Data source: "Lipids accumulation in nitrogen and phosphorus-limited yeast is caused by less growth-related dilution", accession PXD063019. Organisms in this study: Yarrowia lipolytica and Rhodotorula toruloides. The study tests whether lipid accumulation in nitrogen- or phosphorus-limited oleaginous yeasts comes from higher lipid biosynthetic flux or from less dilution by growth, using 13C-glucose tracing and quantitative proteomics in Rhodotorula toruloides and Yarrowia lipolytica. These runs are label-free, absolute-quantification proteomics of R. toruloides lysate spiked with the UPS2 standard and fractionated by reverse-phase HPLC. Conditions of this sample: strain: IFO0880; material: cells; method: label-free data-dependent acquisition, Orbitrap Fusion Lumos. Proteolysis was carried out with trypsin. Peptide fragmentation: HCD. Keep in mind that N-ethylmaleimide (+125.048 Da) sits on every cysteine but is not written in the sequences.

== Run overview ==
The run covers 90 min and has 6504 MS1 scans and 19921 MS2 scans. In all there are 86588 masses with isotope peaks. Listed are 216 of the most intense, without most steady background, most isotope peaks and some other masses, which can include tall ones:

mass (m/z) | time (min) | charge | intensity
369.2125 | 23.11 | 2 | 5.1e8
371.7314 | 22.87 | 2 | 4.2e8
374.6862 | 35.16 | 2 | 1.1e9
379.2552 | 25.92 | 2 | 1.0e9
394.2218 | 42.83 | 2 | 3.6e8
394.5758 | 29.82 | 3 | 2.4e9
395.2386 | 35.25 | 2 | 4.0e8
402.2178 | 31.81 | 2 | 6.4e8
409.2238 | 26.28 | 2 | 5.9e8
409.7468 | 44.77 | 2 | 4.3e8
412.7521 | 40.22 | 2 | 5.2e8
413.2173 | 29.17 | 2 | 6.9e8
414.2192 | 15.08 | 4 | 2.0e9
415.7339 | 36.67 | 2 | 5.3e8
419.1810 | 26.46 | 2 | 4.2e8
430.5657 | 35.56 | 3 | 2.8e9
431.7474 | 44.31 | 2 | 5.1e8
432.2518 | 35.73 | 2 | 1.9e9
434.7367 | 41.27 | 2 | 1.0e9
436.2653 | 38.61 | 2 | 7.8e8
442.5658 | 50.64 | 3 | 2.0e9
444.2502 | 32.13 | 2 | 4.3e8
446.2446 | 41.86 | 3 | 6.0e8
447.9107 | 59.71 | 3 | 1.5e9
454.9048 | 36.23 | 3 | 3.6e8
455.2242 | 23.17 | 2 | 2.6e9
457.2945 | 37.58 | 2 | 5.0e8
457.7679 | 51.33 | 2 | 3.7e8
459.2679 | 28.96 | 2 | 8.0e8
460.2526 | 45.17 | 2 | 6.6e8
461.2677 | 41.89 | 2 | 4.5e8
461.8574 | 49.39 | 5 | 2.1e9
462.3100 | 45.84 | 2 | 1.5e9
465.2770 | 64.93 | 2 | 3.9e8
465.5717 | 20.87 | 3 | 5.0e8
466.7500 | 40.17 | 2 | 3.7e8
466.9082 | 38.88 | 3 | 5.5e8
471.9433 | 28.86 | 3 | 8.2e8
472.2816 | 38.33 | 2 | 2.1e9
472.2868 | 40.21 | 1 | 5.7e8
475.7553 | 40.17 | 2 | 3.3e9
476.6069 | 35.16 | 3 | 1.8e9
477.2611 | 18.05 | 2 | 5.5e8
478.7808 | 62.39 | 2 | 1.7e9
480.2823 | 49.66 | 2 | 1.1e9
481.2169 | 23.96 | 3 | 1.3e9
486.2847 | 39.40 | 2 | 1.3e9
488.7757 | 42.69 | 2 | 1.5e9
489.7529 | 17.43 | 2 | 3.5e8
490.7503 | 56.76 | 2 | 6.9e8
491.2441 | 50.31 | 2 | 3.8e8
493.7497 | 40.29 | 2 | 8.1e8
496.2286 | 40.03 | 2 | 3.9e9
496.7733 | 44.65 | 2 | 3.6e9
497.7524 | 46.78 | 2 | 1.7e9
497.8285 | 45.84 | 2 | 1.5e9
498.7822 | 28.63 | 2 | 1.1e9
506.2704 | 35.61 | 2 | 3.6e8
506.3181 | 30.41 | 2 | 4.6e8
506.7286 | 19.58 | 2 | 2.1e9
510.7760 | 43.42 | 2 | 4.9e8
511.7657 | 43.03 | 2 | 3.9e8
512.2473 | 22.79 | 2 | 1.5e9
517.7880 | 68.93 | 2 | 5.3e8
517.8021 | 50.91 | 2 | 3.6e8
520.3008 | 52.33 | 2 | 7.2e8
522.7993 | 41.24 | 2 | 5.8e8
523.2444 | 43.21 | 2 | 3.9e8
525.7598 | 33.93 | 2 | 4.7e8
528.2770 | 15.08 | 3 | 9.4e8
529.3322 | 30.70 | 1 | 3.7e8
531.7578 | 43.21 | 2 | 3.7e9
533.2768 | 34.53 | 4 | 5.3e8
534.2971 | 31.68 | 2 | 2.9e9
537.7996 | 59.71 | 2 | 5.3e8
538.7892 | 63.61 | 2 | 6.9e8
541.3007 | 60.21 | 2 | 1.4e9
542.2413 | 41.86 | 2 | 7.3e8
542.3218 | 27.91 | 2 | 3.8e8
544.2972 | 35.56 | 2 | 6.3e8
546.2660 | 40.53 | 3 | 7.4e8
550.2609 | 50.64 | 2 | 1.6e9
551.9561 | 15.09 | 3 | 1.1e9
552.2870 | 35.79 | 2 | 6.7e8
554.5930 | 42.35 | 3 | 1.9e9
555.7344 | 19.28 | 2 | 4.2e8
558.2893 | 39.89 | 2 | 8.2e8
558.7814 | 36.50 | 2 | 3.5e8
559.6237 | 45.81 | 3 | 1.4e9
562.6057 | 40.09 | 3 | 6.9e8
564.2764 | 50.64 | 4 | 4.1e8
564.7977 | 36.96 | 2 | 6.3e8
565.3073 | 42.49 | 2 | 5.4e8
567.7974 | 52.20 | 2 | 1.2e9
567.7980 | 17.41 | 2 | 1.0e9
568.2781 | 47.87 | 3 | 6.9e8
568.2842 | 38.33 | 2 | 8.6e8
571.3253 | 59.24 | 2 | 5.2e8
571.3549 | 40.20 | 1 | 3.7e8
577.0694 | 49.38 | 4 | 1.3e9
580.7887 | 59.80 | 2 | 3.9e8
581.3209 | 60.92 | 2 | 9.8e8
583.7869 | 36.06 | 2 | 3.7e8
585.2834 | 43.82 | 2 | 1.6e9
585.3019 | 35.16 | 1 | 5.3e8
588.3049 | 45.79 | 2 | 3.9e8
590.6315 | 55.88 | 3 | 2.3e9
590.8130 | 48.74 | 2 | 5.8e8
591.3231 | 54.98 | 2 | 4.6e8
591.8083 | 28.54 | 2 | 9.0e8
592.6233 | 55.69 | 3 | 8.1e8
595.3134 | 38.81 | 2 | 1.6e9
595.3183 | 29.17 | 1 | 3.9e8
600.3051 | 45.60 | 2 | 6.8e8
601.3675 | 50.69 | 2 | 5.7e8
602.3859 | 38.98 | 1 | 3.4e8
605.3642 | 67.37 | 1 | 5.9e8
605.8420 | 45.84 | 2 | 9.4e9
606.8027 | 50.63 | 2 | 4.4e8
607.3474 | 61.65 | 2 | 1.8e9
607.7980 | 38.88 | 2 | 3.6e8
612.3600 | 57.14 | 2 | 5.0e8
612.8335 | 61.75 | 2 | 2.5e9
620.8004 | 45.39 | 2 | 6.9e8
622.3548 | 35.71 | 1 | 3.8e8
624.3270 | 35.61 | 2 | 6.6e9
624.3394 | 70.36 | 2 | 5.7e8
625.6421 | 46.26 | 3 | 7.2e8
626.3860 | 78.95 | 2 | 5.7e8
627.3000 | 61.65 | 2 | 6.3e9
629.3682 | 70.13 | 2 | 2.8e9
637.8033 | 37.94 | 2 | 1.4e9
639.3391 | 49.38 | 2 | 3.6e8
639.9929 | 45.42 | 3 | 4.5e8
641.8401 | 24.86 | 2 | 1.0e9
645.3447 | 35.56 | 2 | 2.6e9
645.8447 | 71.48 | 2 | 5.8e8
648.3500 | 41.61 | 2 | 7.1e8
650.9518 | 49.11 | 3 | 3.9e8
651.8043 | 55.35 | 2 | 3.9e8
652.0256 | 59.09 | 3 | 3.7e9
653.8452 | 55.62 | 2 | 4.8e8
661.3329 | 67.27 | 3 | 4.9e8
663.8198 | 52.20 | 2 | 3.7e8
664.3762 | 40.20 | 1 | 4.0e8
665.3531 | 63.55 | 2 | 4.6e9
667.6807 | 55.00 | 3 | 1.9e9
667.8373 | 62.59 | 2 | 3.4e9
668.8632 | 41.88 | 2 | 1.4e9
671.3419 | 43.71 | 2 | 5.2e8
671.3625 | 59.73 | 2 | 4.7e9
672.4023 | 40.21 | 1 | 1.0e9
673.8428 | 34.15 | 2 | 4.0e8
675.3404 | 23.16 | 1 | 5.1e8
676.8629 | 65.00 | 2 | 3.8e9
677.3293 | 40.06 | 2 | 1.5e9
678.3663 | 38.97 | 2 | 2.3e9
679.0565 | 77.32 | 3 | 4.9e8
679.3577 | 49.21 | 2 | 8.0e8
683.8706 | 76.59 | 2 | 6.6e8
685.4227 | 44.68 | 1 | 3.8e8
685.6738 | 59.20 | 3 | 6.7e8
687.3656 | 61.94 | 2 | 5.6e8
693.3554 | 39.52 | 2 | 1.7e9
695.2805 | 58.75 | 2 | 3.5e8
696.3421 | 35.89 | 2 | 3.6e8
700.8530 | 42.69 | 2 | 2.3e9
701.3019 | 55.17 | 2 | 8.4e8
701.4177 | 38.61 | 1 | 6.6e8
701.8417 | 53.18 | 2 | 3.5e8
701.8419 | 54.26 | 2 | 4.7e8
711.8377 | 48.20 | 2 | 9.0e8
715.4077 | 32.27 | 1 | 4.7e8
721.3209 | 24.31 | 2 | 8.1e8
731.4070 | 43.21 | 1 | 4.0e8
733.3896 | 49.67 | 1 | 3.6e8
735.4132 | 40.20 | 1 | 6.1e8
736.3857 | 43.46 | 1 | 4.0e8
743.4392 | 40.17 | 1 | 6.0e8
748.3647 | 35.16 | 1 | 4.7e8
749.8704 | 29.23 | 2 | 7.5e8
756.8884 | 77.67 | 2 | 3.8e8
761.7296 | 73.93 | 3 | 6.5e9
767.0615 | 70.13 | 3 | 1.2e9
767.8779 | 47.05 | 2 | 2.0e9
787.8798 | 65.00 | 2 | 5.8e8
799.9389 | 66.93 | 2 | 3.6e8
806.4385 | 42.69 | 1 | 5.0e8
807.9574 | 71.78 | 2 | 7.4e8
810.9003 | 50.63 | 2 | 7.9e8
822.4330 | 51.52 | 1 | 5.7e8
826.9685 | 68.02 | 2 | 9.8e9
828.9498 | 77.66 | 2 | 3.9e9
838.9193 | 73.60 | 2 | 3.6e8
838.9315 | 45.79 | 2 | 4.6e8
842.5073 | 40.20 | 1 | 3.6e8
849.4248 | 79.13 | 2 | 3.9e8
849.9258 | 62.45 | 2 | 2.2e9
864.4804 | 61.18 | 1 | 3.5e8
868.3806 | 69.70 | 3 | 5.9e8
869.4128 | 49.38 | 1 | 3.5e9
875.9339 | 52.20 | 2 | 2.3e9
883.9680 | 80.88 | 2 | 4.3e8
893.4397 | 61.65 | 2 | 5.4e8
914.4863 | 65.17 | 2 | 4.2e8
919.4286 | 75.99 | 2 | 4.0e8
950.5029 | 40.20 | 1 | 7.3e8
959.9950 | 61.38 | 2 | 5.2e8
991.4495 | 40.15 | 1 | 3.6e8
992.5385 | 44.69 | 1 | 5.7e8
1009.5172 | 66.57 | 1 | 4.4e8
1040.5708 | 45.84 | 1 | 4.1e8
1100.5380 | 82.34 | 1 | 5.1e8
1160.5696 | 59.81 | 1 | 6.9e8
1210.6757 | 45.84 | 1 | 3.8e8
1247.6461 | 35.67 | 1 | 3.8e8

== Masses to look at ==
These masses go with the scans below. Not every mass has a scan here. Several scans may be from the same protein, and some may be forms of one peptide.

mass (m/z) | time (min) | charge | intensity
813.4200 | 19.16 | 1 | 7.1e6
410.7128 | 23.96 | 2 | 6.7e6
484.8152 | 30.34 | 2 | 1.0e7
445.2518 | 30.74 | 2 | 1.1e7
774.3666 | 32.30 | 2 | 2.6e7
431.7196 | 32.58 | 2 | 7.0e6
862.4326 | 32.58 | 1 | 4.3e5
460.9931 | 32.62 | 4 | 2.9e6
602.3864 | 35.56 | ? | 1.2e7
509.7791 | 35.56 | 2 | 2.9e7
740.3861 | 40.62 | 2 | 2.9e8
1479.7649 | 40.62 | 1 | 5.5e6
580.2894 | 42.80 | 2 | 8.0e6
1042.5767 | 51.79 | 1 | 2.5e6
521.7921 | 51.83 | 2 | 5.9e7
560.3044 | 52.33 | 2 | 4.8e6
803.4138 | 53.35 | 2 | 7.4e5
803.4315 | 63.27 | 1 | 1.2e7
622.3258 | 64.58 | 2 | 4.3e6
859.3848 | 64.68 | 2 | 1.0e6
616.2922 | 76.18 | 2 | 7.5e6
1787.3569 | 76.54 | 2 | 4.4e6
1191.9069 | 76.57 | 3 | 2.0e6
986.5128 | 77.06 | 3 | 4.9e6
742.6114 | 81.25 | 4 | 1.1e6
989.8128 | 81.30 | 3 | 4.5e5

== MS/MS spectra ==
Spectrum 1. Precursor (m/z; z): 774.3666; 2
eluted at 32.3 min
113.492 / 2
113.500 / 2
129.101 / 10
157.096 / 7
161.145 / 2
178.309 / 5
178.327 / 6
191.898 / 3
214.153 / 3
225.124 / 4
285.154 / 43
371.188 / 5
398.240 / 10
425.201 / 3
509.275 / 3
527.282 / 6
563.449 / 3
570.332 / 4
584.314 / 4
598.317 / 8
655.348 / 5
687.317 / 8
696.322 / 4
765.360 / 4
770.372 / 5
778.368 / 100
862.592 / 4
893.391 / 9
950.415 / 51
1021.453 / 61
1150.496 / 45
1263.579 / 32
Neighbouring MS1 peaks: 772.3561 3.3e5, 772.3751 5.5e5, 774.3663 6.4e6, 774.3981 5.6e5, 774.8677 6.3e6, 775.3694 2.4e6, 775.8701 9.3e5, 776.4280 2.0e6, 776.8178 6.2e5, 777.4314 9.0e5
Ranked matches:
1) GVQLEAGDPSSSTGSR - 0.90
Fragment annotation: 129.101 (a_2+) | 157.096 (b_2+) | 285.154 (b_3+) | 398.240 (b_4+) | 509.275 (b_5-H2O+) | 527.282 (b_5+) | 598.317 (b_6+) | 687.317 (y_14-H2O++) | 696.322 (y_14++) | 765.360 (precursor-H2O++) | 770.372 (b_8+) | 778.368 (y_8+) | 893.391 (y_9+) | 950.415 (y_10+) | 1021.453 (y_11+) | 1150.496 (y_12+) | 1263.579 (y_13+)

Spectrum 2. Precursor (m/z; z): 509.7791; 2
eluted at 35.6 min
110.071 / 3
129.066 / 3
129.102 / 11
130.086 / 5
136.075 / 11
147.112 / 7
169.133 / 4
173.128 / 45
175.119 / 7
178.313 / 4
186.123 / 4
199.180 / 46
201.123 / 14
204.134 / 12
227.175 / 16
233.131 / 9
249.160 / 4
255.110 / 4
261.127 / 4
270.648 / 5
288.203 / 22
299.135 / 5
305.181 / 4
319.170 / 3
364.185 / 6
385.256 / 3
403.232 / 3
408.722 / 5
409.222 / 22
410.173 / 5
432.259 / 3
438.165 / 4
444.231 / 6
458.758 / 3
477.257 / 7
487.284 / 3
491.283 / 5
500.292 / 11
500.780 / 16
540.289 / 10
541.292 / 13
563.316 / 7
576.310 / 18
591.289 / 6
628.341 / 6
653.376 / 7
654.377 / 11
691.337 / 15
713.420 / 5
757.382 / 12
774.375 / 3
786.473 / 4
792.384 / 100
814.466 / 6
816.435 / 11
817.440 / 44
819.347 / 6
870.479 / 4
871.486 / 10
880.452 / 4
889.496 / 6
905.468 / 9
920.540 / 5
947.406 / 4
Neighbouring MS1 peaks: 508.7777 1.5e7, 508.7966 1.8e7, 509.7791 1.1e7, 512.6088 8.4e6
Ranked matches:
1) IITDGSLGSR - 0.95
Fragment annotation: 175.119 (y_1+) | 199.180 (a_2+) | 227.175 (b_2+) | 319.170 (y_3+) | 432.259 (y_4+) | 444.231 (y_9-H2O++) | 500.780 (precursor-H2O++) | 576.310 (y_6+) | 691.337 (y_7+) | 774.375 (y_8-H2O+) | 792.384 (y_8+) | 905.468 (y_9+)
Probably co-isolated: TVYLHDLR/2 at m/z 508.78, with 201.123 (b_2+) | 288.203 (y_2+) | 364.185 (b_3+) | 403.232 (y_3+) | 540.289 (y_4+) | 653.376 (y_5+) | 816.435 (y_6+)

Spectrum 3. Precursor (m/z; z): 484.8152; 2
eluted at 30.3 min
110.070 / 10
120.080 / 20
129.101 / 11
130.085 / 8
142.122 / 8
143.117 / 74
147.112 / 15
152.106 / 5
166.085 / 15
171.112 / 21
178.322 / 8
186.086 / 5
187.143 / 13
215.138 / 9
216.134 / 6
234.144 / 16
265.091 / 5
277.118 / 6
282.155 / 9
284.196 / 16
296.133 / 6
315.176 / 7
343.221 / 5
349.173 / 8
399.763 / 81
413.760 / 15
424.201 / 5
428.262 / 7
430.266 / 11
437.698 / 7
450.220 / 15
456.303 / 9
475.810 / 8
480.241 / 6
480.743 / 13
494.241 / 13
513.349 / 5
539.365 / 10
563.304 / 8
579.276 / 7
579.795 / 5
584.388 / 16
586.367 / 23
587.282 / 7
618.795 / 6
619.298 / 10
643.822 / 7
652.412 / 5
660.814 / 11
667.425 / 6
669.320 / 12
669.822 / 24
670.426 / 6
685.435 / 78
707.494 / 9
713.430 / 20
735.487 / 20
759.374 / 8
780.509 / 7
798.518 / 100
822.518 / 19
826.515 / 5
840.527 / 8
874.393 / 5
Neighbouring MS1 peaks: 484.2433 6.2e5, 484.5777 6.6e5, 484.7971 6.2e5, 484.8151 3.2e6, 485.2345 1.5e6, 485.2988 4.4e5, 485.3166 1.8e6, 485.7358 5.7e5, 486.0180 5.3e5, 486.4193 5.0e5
Ranked matches:
1) GIIVRPVSK - 0.99
Fragment annotation: 129.101 (y_1-H2O+) | 130.085 (y_1-NH3+) | 143.117 (a_2+) | 147.112 (y_1+) | 171.112 (b_2+) | 216.134 (y_2-H2O+) | 234.144 (y_2+) | 284.196 (b_3+) | 343.221 (y_6++) | 399.763 (y_7++) | 430.266 (y_4+) | 456.303 (y_8++) | 475.810 (precursor-H2O++) | 539.365 (b_5+) | 586.367 (y_5+) | 667.425 (y_6-H2O+) | 685.435 (y_6+) | 707.494 (a_7+) | 735.487 (b_7+) | 780.509 (y_7-H2O+) | 798.518 (y_7+) | 822.518 (b_8+)
Probably co-isolated: AALEAIRPK/2 at m/z 484.80, with 513.349 (y_4+) | 584.388 (y_5+) | 713.430 (y_6+) | 826.515 (y_7+)

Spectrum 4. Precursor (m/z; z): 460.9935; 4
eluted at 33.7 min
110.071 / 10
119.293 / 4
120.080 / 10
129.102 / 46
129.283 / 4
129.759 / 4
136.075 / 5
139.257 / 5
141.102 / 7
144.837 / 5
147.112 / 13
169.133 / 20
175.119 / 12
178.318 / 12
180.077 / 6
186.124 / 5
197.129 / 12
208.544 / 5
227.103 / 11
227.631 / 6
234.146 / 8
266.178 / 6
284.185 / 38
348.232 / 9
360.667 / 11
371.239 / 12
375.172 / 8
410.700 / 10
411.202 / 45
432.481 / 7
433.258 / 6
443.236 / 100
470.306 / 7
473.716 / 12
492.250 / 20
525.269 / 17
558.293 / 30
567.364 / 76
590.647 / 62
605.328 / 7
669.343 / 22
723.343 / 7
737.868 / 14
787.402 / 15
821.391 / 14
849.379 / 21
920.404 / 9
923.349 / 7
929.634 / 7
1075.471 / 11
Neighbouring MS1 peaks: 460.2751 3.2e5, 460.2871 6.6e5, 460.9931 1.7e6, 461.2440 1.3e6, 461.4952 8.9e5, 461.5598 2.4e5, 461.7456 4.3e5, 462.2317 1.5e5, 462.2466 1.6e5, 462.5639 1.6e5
Ranked matches:
1) APVVHGDDEPEKPVVPR - 0.99
Fragment annotation: 110.071 (imm(H)) | 141.102 (a_2+) | 169.133 (internal PV-CO) | 175.119 (y_1+) | 186.124 (y_3++) | 197.129 (internal PV) | 227.103 (internal EP) | 284.185 (y_5++) | 348.232 (y_6++) | 371.239 (y_3+) | 433.258 (internal PVVH) | 443.236 (y_16++++) | 470.306 (y_4+) | 492.250 (y_13+++) | 525.269 (y_14+++) | 558.293 (y_15+++) | 567.364 (y_5+) | 590.647 (y_16+++) | 669.343 (y_12++) | 737.868 (y_13++) | 787.402 (y_14++) | 920.404 (b_9+)

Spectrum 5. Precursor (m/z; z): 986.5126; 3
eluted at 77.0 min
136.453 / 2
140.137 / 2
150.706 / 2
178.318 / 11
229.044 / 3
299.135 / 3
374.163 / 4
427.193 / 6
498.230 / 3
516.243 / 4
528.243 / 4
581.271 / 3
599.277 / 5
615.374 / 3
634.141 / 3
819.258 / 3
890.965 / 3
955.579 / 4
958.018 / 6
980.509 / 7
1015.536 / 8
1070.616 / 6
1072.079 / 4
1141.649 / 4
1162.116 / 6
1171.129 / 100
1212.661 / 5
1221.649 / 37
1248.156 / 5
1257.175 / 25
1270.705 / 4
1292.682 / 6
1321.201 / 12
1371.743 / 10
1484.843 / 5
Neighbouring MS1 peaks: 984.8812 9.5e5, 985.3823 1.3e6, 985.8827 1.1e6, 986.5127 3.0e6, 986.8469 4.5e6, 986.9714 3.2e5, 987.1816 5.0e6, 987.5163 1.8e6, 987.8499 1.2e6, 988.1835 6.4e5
Ranked matches:
1) AASSGAATPTIDESTLLTEADLERPTLVK - 0.99
Fragment annotation: 299.135 (b_4-H2O+) | 374.163 (b_5+) | 427.193 (b_6-H2O+) | 498.230 (b_7-H2O+) | 516.243 (b_7+) | 599.277 (b_8-H2O+) | 955.579 (y_8+) | 958.018 (y_17++) | 980.509 (precursor-H2O+++) | 1015.536 (y_18++) | 1070.616 (y_9+) | 1072.079 (y_19++) | 1141.649 (y_10+) | 1162.116 (y_21-H2O++) | 1171.129 (y_21++) | 1212.661 (y_22-H2O++) | 1221.649 (y_22++) | 1248.156 (y_23-H2O++) | 1257.175 (y_23++) | 1270.705 (y_11+) | 1292.682 (y_24++) | 1321.201 (y_25++) | 1371.743 (y_12+) | 1484.843 (y_13+)

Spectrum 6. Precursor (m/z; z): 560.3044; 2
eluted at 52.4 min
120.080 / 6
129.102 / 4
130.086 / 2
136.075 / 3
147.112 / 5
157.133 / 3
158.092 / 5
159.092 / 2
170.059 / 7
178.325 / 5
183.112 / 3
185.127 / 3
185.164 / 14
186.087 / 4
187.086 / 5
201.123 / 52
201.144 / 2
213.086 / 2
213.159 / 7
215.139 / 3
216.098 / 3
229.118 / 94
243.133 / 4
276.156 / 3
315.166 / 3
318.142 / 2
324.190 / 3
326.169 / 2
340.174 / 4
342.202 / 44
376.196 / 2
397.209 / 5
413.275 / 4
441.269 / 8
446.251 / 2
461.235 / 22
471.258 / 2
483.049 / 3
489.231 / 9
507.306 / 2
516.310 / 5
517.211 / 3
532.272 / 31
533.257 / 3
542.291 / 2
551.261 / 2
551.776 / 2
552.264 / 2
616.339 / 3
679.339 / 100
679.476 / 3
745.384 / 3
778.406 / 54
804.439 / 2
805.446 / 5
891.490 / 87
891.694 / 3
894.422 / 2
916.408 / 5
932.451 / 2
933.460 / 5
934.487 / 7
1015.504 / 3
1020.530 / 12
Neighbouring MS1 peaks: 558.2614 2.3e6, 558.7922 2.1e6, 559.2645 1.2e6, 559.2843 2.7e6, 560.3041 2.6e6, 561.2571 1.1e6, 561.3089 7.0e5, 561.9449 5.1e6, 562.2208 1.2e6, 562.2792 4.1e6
Ranked matches:
1) VELVFAGQEK - 0.99
Fragment annotation: 120.080 (imm(F)) | 129.102 (y_1-H2O+) | 130.086 (y_1-NH3+) | 147.112 (y_1+) | 158.092 (internal GQ-CO) | 185.164 (internal LV-CO) | 186.087 (internal GQ) | 201.123 (a_2+) | 213.159 (internal LV) | 215.139 (internal EL-CO) | 229.118 (b_2+) | 243.133 (internal EL) | 276.156 (y_2+) | 324.190 (b_3-H2O+) | 340.174 (y_6++) | 342.202 (b_3+) | 413.275 (a_4+) | 441.269 (b_4+) | 446.251 (y_8++) | 461.235 (y_4+) | 532.272 (y_5+) | 679.339 (y_6+) | 778.406 (y_7+) | 891.490 (y_8+) | 1020.530 (y_9+)

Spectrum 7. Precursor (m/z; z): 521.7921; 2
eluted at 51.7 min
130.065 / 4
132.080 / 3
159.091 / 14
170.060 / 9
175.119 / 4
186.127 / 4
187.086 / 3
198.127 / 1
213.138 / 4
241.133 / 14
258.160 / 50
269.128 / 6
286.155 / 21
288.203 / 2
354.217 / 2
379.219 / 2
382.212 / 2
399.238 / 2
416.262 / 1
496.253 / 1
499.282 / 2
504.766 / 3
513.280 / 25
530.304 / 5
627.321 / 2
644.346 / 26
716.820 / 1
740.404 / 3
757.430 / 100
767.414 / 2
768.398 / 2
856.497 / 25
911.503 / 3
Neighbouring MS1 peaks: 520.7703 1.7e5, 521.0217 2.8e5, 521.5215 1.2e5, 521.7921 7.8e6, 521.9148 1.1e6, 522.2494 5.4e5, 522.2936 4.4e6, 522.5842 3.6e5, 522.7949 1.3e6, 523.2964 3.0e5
Ranked matches:
1) WVLNNQLR - 0.99
Fragment annotation: 159.091 (imm(W)) | 175.119 (y_1+) | 258.160 (a_2+) | 286.155 (b_2+) | 288.203 (y_2+) | 379.219 (y_6++) | 399.238 (b_3+) | 416.262 (y_3+) | 496.253 (b_4-NH3+) | 513.280 (b_4+) | 530.304 (y_4+) | 627.321 (b_5+) | 644.346 (y_5+) | 740.404 (y_6-NH3+) | 757.430 (y_6+) | 856.497 (y_7+)

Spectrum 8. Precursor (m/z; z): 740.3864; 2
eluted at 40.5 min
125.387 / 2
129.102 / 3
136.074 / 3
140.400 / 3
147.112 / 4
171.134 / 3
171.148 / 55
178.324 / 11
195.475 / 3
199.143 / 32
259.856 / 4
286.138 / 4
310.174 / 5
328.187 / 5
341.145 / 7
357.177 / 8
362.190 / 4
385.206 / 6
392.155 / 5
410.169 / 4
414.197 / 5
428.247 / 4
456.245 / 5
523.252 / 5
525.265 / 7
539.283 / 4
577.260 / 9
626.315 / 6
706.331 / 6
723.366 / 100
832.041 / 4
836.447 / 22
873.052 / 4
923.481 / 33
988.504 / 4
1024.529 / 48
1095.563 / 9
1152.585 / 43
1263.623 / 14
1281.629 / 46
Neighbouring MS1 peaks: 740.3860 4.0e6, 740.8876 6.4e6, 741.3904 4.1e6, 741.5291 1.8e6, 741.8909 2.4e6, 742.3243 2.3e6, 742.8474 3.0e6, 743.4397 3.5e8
Ranked matches:
1) VVEGATSLPTSQYK - 0.99
Fragment annotation: 129.102 (y_1-H2O+) | 136.074 (imm(Y)) | 147.112 (y_1+) | 171.148 (a_2+) | 199.143 (b_2+) | 286.138 (internal VEG) | 310.174 (y_2+) | 328.187 (b_3+) | 357.177 (internal VEGA) | 385.206 (b_4+) | 414.197 (internal PTSQ) | 428.247 (a_5+) | 456.245 (b_5+) | 525.265 (y_4+) | 539.283 (b_6-H2O+) | 577.260 (internal PTSQY) | 626.315 (y_5+) | 723.366 (y_6+) | 836.447 (y_7+) | 923.481 (y_8+) | 1024.529 (y_9+) | 1095.563 (y_10+) | 1152.585 (y_11+) | 1263.623 (y_12-H2O+) | 1281.629 (y_12+)

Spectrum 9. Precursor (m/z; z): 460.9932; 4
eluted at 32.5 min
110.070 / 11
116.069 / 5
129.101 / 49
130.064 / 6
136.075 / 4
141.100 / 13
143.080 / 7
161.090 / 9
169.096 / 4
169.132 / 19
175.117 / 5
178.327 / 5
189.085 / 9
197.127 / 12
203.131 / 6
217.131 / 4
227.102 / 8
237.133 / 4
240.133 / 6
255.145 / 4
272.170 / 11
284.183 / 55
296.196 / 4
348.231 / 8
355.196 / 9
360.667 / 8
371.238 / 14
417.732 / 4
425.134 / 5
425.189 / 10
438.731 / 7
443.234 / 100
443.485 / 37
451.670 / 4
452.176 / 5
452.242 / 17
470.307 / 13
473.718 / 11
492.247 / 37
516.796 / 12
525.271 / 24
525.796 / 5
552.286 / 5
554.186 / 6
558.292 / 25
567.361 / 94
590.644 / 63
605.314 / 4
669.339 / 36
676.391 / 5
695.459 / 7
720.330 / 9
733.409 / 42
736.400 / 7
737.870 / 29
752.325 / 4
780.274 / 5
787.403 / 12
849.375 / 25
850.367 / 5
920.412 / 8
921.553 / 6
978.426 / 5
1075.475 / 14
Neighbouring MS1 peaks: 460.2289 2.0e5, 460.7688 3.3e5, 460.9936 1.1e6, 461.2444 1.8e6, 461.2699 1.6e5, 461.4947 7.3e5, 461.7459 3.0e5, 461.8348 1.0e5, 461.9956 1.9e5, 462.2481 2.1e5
Same precursor as scan 4. Recurring here: scan 4's y_12++, y_13++, y_13+++, y_14++, y_14+++, y_15+++, y_16+++ and y_16++++.
Ranked matches:
1) APVVHGDDEPEKPVVPR - 0.99
Fragment annotation: 110.070 (imm(H)) | 141.100 (a_2+) | 169.096 (b_2+) | 169.132 (internal PV-CO) | 175.117 (y_1+) | 197.127 (internal PV) | 227.102 (internal EP) | 237.133 (internal VH) | 255.145 (y_2-NH3+) | 272.170 (y_2+) | 284.183 (y_5++) | 296.196 (internal PVV) | 348.231 (y_6++) | 355.196 (internal PEK) | 371.238 (y_3+) | 443.234 (y_16++++) | 443.485 (y_16++++ 13C) | 470.307 (y_4+) | 492.247 (y_13+++) | 516.796 (y_9-H2O++) | 525.271 (y_14+++) | 525.796 (y_9++) | 558.292 (y_15+++) | 567.361 (y_5+) | 590.644 (y_16+++) | 669.339 (y_12++) | 695.459 (y_6+) | 737.870 (y_13++) | 787.403 (y_14++) | 920.412 (b_9+) | 921.553 (y_8+)

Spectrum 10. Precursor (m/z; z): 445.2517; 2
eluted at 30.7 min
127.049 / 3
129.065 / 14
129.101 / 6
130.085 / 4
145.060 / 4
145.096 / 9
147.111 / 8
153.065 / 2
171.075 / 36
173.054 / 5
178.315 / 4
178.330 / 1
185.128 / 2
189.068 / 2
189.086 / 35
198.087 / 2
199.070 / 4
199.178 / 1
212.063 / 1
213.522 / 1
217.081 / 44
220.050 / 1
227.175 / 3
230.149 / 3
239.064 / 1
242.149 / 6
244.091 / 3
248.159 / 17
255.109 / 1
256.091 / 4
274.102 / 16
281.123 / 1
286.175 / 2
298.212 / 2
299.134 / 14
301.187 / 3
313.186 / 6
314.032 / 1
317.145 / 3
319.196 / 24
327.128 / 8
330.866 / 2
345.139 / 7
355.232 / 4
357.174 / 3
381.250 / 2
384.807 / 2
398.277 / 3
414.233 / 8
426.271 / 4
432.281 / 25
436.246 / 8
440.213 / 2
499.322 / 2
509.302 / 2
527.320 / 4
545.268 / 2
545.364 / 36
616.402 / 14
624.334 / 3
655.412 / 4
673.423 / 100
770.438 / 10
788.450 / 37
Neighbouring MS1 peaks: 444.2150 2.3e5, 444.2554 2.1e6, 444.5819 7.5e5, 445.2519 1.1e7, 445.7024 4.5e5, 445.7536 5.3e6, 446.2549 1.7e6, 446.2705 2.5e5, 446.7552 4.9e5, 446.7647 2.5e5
Ranked matches:
1) TDGAILATK - 0.99
Fragment annotation: 129.065 (internal GA) | 129.101 (y_1-H2O+) | 130.085 (y_1-NH3+) | 145.060 (internal DG-CO) | 147.111 (y_1+) | 173.054 (internal DG) | 185.128 (internal AI) | 189.086 (a_2+) | 199.070 (b_2-H2O+) | 199.178 (internal IL-CO) | 217.081 (b_2+) | 227.175 (internal IL) | 230.149 (y_2-H2O+) | 242.149 (internal GAI) | 244.091 (internal DGA) | 248.159 (y_2+) | 256.091 (b_3-H2O+) | 274.102 (b_3+) | 286.175 (internal LAT) | 298.212 (internal AIL) | 301.187 (y_3-H2O+) | 317.145 (a_4+) | 319.196 (y_3+) | 327.128 (b_4-H2O+) | 345.139 (b_4+) | 355.232 (internal GAIL) | 357.174 (internal DGAI) | 432.281 (y_4+) | 436.246 (precursor-H2O++) | 440.213 (b_5-H2O+) | 545.364 (y_5+) | 616.402 (y_6+) | 624.334 (b_7-H2O+) | 655.412 (y_7-H2O+) | 673.423 (y_7+) | 770.438 (y_8-H2O+) | 788.450 (y_8+)

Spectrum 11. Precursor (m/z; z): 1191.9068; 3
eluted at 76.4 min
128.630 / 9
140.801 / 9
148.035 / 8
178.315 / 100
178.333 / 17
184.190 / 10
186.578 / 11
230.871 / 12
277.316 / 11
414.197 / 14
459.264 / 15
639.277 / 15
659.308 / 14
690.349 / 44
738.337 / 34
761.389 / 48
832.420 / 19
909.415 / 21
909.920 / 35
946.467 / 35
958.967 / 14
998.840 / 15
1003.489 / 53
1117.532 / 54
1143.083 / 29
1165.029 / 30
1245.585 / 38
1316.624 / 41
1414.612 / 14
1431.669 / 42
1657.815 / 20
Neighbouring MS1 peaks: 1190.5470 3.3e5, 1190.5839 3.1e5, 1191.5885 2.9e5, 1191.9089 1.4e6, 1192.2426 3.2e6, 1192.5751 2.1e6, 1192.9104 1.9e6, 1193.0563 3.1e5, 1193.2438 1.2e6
Ranked matches:
1) GIDQAGNVSNFNETEQIVLLDAQNGGGAAGSSGGAVR - 0.90
Fragment annotation: 414.197 (b_4+) | 459.264 (y_5+) | 639.277 (b_7-NH3+) | 690.349 (y_8+) | 738.337 (b_8-NH3+) | 761.389 (y_9+) | 832.420 (y_10+) | 946.467 (y_12+) | 1003.489 (y_13+) | 1117.532 (y_14+) | 1245.585 (y_15+) | 1316.624 (y_16+) | 1414.612 (y_17-NH3+) | 1431.669 (y_17+) | 1657.815 (y_19+)

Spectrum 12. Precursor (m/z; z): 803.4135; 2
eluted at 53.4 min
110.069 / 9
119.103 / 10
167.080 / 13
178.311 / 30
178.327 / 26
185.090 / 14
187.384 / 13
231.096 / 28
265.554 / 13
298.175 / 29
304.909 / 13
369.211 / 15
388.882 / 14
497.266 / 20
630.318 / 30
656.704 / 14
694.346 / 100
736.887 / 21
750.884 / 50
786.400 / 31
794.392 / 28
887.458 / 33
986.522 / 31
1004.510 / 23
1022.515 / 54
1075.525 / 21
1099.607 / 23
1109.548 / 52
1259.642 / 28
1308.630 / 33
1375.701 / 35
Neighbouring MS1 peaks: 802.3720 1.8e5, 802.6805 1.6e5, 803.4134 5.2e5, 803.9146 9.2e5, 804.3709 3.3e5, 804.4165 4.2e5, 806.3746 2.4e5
Ranked matches:
1) PSLAQSPEQHLAQLS - 0.99
Fragment annotation: 110.069 (imm(H)) | 167.080 (b_2-H2O+) | 185.090 (b_2+) | 298.175 (b_3+) | 369.211 (b_4+) | 497.266 (b_5+) | 630.318 (b_12++) | 694.346 (b_13++) | 750.884 (b_14++) | 794.392 (precursor-H2O++) | 1004.510 (y_9-H2O+) | 1022.515 (y_9+) | 1075.525 (b_10+) | 1109.548 (y_10+) | 1259.642 (b_12+) | 1308.630 (y_12+)

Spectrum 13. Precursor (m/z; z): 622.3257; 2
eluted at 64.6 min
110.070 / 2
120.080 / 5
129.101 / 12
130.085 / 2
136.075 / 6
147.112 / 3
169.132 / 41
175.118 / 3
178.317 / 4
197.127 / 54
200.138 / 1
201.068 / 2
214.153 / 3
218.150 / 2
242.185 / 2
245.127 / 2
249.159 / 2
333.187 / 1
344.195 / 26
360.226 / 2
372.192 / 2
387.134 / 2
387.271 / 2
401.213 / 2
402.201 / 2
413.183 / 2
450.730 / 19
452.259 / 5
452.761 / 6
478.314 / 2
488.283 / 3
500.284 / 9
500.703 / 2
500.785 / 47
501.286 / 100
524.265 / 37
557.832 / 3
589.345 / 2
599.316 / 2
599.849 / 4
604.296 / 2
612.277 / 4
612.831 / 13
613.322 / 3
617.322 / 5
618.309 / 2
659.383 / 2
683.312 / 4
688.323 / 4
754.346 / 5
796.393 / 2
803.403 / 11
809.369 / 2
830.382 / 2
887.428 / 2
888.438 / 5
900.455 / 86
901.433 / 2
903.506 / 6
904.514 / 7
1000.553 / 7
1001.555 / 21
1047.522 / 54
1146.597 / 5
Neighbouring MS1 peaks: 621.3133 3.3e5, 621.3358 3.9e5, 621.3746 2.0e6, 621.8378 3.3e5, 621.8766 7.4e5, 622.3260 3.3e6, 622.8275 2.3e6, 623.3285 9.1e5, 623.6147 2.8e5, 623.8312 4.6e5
Ranked matches:
1) PVFPWEQAAAK - 0.99
Fragment annotation: 120.080 (imm(F)) | 129.101 (y_1-H2O+) | 130.085 (y_1-NH3+) | 147.112 (y_1+) | 169.132 (a_2+) | 197.127 (b_2+) | 200.138 (y_2-H2O+) | 218.150 (y_2+) | 245.127 (internal FP) | 344.195 (b_3+) | 360.226 (y_4+) | 402.201 (y_7++) | 413.183 (internal PWE) | 450.730 (y_8++) | 488.283 (y_5+) | 524.265 (y_9++) | 599.316 (y_6-H2O+) | 612.277 (internal PWEQA) | 613.322 (precursor-H2O++) | 617.322 (y_6+) | 683.312 (internal PWEQAA) | 803.403 (y_7+) | 900.455 (y_8+) | 1047.522 (y_9+) | 1146.597 (y_10+)

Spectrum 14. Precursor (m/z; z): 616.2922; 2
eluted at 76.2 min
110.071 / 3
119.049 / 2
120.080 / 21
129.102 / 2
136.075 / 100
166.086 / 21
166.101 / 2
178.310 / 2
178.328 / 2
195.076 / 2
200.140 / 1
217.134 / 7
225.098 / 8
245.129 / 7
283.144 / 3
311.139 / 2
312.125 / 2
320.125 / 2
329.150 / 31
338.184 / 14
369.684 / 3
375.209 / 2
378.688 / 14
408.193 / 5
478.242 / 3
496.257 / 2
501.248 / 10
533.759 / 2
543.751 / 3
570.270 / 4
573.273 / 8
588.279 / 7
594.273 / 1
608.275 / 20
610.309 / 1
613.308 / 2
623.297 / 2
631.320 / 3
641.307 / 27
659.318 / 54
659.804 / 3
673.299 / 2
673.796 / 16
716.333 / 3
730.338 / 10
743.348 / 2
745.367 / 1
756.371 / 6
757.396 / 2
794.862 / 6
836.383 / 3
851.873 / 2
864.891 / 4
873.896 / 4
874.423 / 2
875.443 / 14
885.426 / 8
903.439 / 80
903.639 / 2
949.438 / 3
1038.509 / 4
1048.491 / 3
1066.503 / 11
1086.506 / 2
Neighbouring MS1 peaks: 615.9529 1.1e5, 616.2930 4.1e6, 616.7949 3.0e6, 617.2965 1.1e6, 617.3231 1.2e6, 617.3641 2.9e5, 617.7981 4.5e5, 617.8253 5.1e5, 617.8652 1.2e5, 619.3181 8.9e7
Ranked matches:
1) SHLYSAPFYF - 0.99
Fragment annotation: 110.071 (imm(H)) | 120.080 (imm(F)) | 136.075 (imm(Y)) | 166.086 (y_1+) | 217.134 (internal PF-CO) | 225.098 (b_2+) | 245.129 (internal PF) | 311.139 (y_2-H2O+) | 329.150 (y_2+) | 338.184 (b_3+) | 369.684 (b_7-H2O++) | 378.688 (b_7++) | 408.193 (internal PFY) | 501.248 (b_4+) | 533.759 (b_9++) | 570.270 (b_5-H2O+) | 573.273 (y_4+) | 588.279 (b_5+) | 631.320 (a_6+) | 641.307 (b_6-H2O+) | 659.318 (b_6+) | 756.371 (b_7+) | 875.443 (a_8+) | 885.426 (b_8-H2O+) | 903.439 (b_8+) | 1038.509 (a_9+) | 1048.491 (b_9-H2O+) | 1066.503 (b_9+)

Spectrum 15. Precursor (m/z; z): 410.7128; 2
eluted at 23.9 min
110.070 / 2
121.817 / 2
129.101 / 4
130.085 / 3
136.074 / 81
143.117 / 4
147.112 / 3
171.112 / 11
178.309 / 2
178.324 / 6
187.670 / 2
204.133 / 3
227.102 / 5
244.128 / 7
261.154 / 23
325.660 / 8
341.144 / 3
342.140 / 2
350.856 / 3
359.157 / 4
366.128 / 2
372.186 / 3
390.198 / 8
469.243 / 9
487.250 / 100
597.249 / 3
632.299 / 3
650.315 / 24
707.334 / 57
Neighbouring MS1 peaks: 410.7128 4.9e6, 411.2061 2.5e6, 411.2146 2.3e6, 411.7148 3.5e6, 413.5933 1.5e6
Ranked matches:
1) LGYPEGGK - 0.99
Fragment annotation: 129.101 (y_1-H2O+) | 130.085 (y_1-NH3+) | 136.074 (imm(Y)) | 143.117 (a_2+) | 147.112 (y_1+) | 171.112 (b_2+) | 204.133 (y_2+) | 227.102 (internal PE) | 244.128 (y_5++) | 261.154 (y_3+) | 325.660 (y_6++) | 341.144 (internal PEGG) | 372.186 (y_4-H2O+) | 390.198 (y_4+) | 469.243 (y_5-H2O+) | 487.250 (y_5+) | 632.299 (y_6-H2O+) | 650.315 (y_6+) | 707.334 (y_7+)

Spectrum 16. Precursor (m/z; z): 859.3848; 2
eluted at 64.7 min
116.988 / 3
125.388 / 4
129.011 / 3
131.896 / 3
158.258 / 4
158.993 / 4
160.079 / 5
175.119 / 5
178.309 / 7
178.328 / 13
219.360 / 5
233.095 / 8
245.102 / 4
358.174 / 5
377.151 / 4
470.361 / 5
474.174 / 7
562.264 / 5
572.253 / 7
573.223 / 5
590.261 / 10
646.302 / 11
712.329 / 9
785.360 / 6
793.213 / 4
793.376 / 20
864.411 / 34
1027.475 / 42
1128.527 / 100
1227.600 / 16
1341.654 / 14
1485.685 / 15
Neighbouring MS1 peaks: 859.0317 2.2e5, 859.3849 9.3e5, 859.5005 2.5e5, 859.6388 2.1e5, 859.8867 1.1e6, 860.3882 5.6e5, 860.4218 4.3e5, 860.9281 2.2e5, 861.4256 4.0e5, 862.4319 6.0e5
Ranked matches:
1) MTGSNVTYAFCGSVR - 0.99
Fragment annotation: 175.119 (y_1+) | 233.095 (b_2+) | 358.174 (internal GSNV) | 377.151 (b_4+) | 474.174 (b_5-NH3+) | 562.264 (a_6+) | 572.253 (b_6-H2O+) | 573.223 (b_6-NH3+) | 590.261 (b_6+) | 646.302 (y_5+) | 785.360 (y_14-NH3++) | 793.376 (y_6+) | 864.411 (y_7+) | 1027.475 (y_8+) | 1128.527 (y_9+) | 1227.600 (y_10+) | 1341.654 (y_11+) | 1485.685 (y_13+)

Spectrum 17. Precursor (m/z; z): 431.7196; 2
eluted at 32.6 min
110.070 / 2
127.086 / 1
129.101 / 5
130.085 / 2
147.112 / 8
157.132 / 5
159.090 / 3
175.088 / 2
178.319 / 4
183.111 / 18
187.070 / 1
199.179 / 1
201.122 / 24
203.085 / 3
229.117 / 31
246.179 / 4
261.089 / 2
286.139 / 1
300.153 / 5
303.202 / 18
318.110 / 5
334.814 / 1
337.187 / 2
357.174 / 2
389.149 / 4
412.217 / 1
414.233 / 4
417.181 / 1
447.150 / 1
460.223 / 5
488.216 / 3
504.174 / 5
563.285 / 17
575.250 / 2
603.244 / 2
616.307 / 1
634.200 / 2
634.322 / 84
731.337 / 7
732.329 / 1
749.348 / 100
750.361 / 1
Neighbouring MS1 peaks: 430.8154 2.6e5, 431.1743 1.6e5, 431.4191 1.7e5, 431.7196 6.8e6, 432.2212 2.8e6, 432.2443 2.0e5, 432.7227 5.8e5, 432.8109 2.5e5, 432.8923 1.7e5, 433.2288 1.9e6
Ranked matches:
1) LDAMEGVK - 0.99
Fragment annotation: 129.101 (y_1-H2O+) | 130.085 (y_1-NH3+) | 147.112 (y_1+) | 175.088 (internal AM-CO) | 187.070 (internal DA) | 201.122 (a_2+) | 203.085 (internal AM) | 229.117 (b_2+) | 246.179 (y_2+) | 261.089 (internal ME) | 286.139 (internal EGV) | 300.153 (b_3+) | 303.202 (y_3+) | 318.110 (internal DAM) | 389.149 (internal AMEG) | 414.233 (y_4-H2O+) | 417.181 (internal MEGV) | 447.150 (internal DAME) | 563.285 (y_5+) | 616.307 (y_6-H2O+) | 634.322 (y_6+) | 731.337 (y_7-H2O+) | 732.329 (y_7-NH3+) | 749.348 (y_7+)

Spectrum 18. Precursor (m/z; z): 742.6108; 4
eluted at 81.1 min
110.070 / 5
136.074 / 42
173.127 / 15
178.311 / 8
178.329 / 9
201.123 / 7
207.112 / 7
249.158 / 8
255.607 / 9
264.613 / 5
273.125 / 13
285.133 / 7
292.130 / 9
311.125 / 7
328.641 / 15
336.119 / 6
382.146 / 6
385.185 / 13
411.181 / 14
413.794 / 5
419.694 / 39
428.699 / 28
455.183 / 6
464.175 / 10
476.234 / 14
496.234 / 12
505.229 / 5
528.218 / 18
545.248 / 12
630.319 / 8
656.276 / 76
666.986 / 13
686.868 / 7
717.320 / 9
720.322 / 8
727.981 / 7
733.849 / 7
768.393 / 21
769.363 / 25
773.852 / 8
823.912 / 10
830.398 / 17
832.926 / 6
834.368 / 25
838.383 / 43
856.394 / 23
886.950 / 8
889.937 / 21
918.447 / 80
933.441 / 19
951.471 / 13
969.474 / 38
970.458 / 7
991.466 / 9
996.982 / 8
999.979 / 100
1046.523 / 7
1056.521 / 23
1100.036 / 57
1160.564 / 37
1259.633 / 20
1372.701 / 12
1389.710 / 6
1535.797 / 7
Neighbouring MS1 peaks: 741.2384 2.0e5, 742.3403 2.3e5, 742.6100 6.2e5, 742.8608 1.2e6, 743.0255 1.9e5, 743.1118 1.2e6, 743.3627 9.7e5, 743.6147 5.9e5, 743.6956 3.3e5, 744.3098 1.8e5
Ranked matches:
1) HFDQQISLYGDQYLVNLVNSHGYEK - 0.99
Fragment annotation: 110.070 (imm(H)) | 136.074 (imm(Y)) | 173.127 (internal IS-CO) | 201.123 (internal IS) | 255.607 (b_4-H2O++) | 264.613 (b_4++) | 285.133 (b_2+) | 292.130 (internal QY) | 328.641 (b_5++) | 336.119 (internal YGD) | 382.146 (b_3-H2O+) | 385.185 (b_6++) | 419.694 (b_7-H2O++) | 428.699 (b_7++) | 464.175 (internal YGDQ) | 476.234 (b_8-H2O++) | 496.234 (y_4+) | 528.218 (b_4+) | 630.319 (y_11++) | 656.276 (b_5+) | 666.986 (y_17+++) | 686.868 (y_12++) | 720.322 (y_6+) | 768.393 (y_13++) | 769.363 (b_6+) | 823.912 (y_14-NH3++) | 834.368 (y_7+) | 838.383 (b_7-H2O+) | 856.394 (b_7+) | 889.937 (y_15++) | 918.447 (y_16++) | 933.441 (y_8+) | 951.471 (b_8-H2O+) | 969.474 (b_8+) | 991.466 (y_17-NH3++) | 999.979 (y_17++) | 1046.523 (y_9+) | 1056.521 (y_18++) | 1100.036 (y_19++) | 1160.564 (y_10+) | 1259.633 (y_11+) | 1372.701 (y_12+) | 1535.797 (y_13+)

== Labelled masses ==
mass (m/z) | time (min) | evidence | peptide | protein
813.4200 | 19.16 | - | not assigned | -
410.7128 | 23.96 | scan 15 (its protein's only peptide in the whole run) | LGYPEGGK | Secretory pathway protein Sec39-domain containing protein (A0A2T0AG03) (rests on one peptide)
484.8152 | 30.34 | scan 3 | GIIVRPVSK | Uncharacterized protein (A0A0K3C7Z0)
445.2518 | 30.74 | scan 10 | TDGAILATK | Cytokine-induced anti-apoptosis inhibitor 1, Fe-S biogenesis-domain containing protein (A0A2T0AFS9)
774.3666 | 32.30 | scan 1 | GVQLEAGDPSSSTGSR | Ribonuclease H2 subunit B (A0A0K3CBX7)
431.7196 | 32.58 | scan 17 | LDAMEGVK | Ribonuclease H2 subunit B (A0A0K3CBX7)
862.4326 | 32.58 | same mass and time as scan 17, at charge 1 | LDAMEGVK | Ribonuclease H2 subunit B (A0A0K3CBX7)
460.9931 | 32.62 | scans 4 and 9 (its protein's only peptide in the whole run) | APVVHGDDEPEKPVVPR | BY PROTMAP: gi|647396724|emb|CDR39189.1| RHTO0S04e02630g1_1 [Rhodosporidium toruloides] (A0A0K3CH50) (rests on one peptide)
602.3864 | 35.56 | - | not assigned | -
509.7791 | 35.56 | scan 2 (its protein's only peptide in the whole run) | IITDGSLGSR | Amidohydrolase 3 domain-containing protein (A0A2T0A9L7) (rests on one peptide)
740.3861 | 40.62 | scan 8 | VVEGATSLPTSQYK | Cytokine-induced anti-apoptosis inhibitor 1, Fe-S biogenesis-domain containing protein (A0A2T0AFS9)
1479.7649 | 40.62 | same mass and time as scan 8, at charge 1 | VVEGATSLPTSQYK | Cytokine-induced anti-apoptosis inhibitor 1, Fe-S biogenesis-domain containing protein (A0A2T0AFS9)
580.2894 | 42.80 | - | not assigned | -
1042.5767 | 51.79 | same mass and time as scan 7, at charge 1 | WVLNNQLR | BY PROTMAP: gi|472580420|gb|EMS18224.1| inositol/phosphatidylinositol phosphatase [Rhodosporidium toruloides NP11] gi|647403672|emb|CDR49756.1| RHTO0S32e00188g1_1 [Rhodosporidium toruloides] (A0A0K3CND0)
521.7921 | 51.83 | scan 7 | WVLNNQLR | BY PROTMAP: gi|472580420|gb|EMS18224.1| inositol/phosphatidylinositol phosphatase [Rhodosporidium toruloides NP11] gi|647403672|emb|CDR49756.1| RHTO0S32e00188g1_1 [Rhodosporidium toruloides] (A0A0K3CND0)
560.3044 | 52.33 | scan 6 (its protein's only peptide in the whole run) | VELVFAGQEK | BY PROTMAP: gi|472580555|gb|EMS18347.1| carboxylesterase type B [Rhodosporidium toruloides NP11] gi|647401877|emb|CDR48232.1| RHTO0S16e04104g1_1 [Rhodosporidium toruloides] (A0A0K3CCQ5) (rests on one peptide)
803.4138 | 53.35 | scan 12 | PSLAQSPEQHLAQLS | Uncharacterized protein (A0A0K3C7Z0)
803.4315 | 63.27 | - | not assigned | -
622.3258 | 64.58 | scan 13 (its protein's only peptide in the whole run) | PVFPWEQAAAK | glycogenin glucosyltransferase (A0A0K3CE13) (rests on one peptide)
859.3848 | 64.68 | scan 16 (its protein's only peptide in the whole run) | MTGSNVTYAFCGSVR | 40S ribosomal protein S21 (A0A061ASF9) (rests on one peptide)
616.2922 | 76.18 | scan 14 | SHLYSAPFYF | BY PROTMAP: gi|472580420|gb|EMS18224.1| inositol/phosphatidylinositol phosphatase [Rhodosporidium toruloides NP11] gi|647403672|emb|CDR49756.1| RHTO0S32e00188g1_1 [Rhodosporidium toruloides] (A0A0K3CND0)
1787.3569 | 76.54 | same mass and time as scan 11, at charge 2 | GIDQAGNVSNFNETEQIVLLDAQNGGGAAGSSGGAVR | BY PROTMAP: gi|472580420|gb|EMS18224.1| inositol/phosphatidylinositol phosphatase [Rhodosporidium toruloides NP11] gi|647403672|emb|CDR49756.1| RHTO0S32e00188g1_1 [Rhodosporidium toruloides] (A0A0K3CND0)
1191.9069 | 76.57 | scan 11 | GIDQAGNVSNFNETEQIVLLDAQNGGGAAGSSGGAVR | BY PROTMAP: gi|472580420|gb|EMS18224.1| inositol/phosphatidylinositol phosphatase [Rhodosporidium toruloides NP11] gi|647403672|emb|CDR49756.1| RHTO0S32e00188g1_1 [Rhodosporidium toruloides] (A0A0K3CND0)
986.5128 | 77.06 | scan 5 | AASSGAATPTIDESTLLTEADLERPTLVK | Cytokine-induced anti-apoptosis inhibitor 1, Fe-S biogenesis-domain containing protein (A0A2T0AFS9)
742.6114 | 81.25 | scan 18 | HFDQQISLYGDQYLVNLVNSHGYEK | BY PROTMAP: gi|472580420|gb|EMS18224.1| inositol/phosphatidylinositol phosphatase [Rhodosporidium toruloides NP11] gi|647403672|emb|CDR49756.1| RHTO0S32e00188g1_1 [Rhodosporidium toruloides] (A0A0K3CND0)
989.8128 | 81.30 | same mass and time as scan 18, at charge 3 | HFDQQISLYGDQYLVNLVNSHGYEK | BY PROTMAP: gi|472580420|gb|EMS18224.1| inositol/phosphatidylinositol phosphatase [Rhodosporidium toruloides NP11] gi|647403672|emb|CDR49756.1| RHTO0S32e00188g1_1 [Rhodosporidium toruloides] (A0A0K3CND0)

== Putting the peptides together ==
- Scans 1 and 17: 2 peptides of Ribonuclease H2 subunit B (FGENESH: predicted gene_3.454, A0A0K3CBX7). These scans cover residues 12-27 and 148-155 of its 387 residues.
- Scans 3 and 12: 2 peptides of Uncharacterized protein (FGENESH: predicted gene_3.126, A0A0K3C7Z0). These scans cover residues 2-16 and 87-95 of its 266 residues.
- Scans 5, 8 and 10: 3 peptides of Cytokine-induced anti-apoptosis inhibitor 1, Fe-S biogenesis-domain containing protein (AAT19DRAFT_12287, A0A2T0AFS9). These scans cover residues 72-85, 141-149 and 205-233 of its 358 residues.
- Scans 7, 11, 14 and 18: 4 peptides of BY PROTMAP: gi|472580420|gb|EMS18224.1| inositol/phosphatidylinositol phosphatase [Rhodosporidium toruloides NP11] gi|647403672|emb|CDR49756.1| RHTO0S32e00188g1_1 [Rhodosporidium toruloides] (FGENESH: predicted gene_16.26, A0A0K3CND0). These scans cover residues 121-130, 226-262, 307-331 and 424-431 of its 658 residues.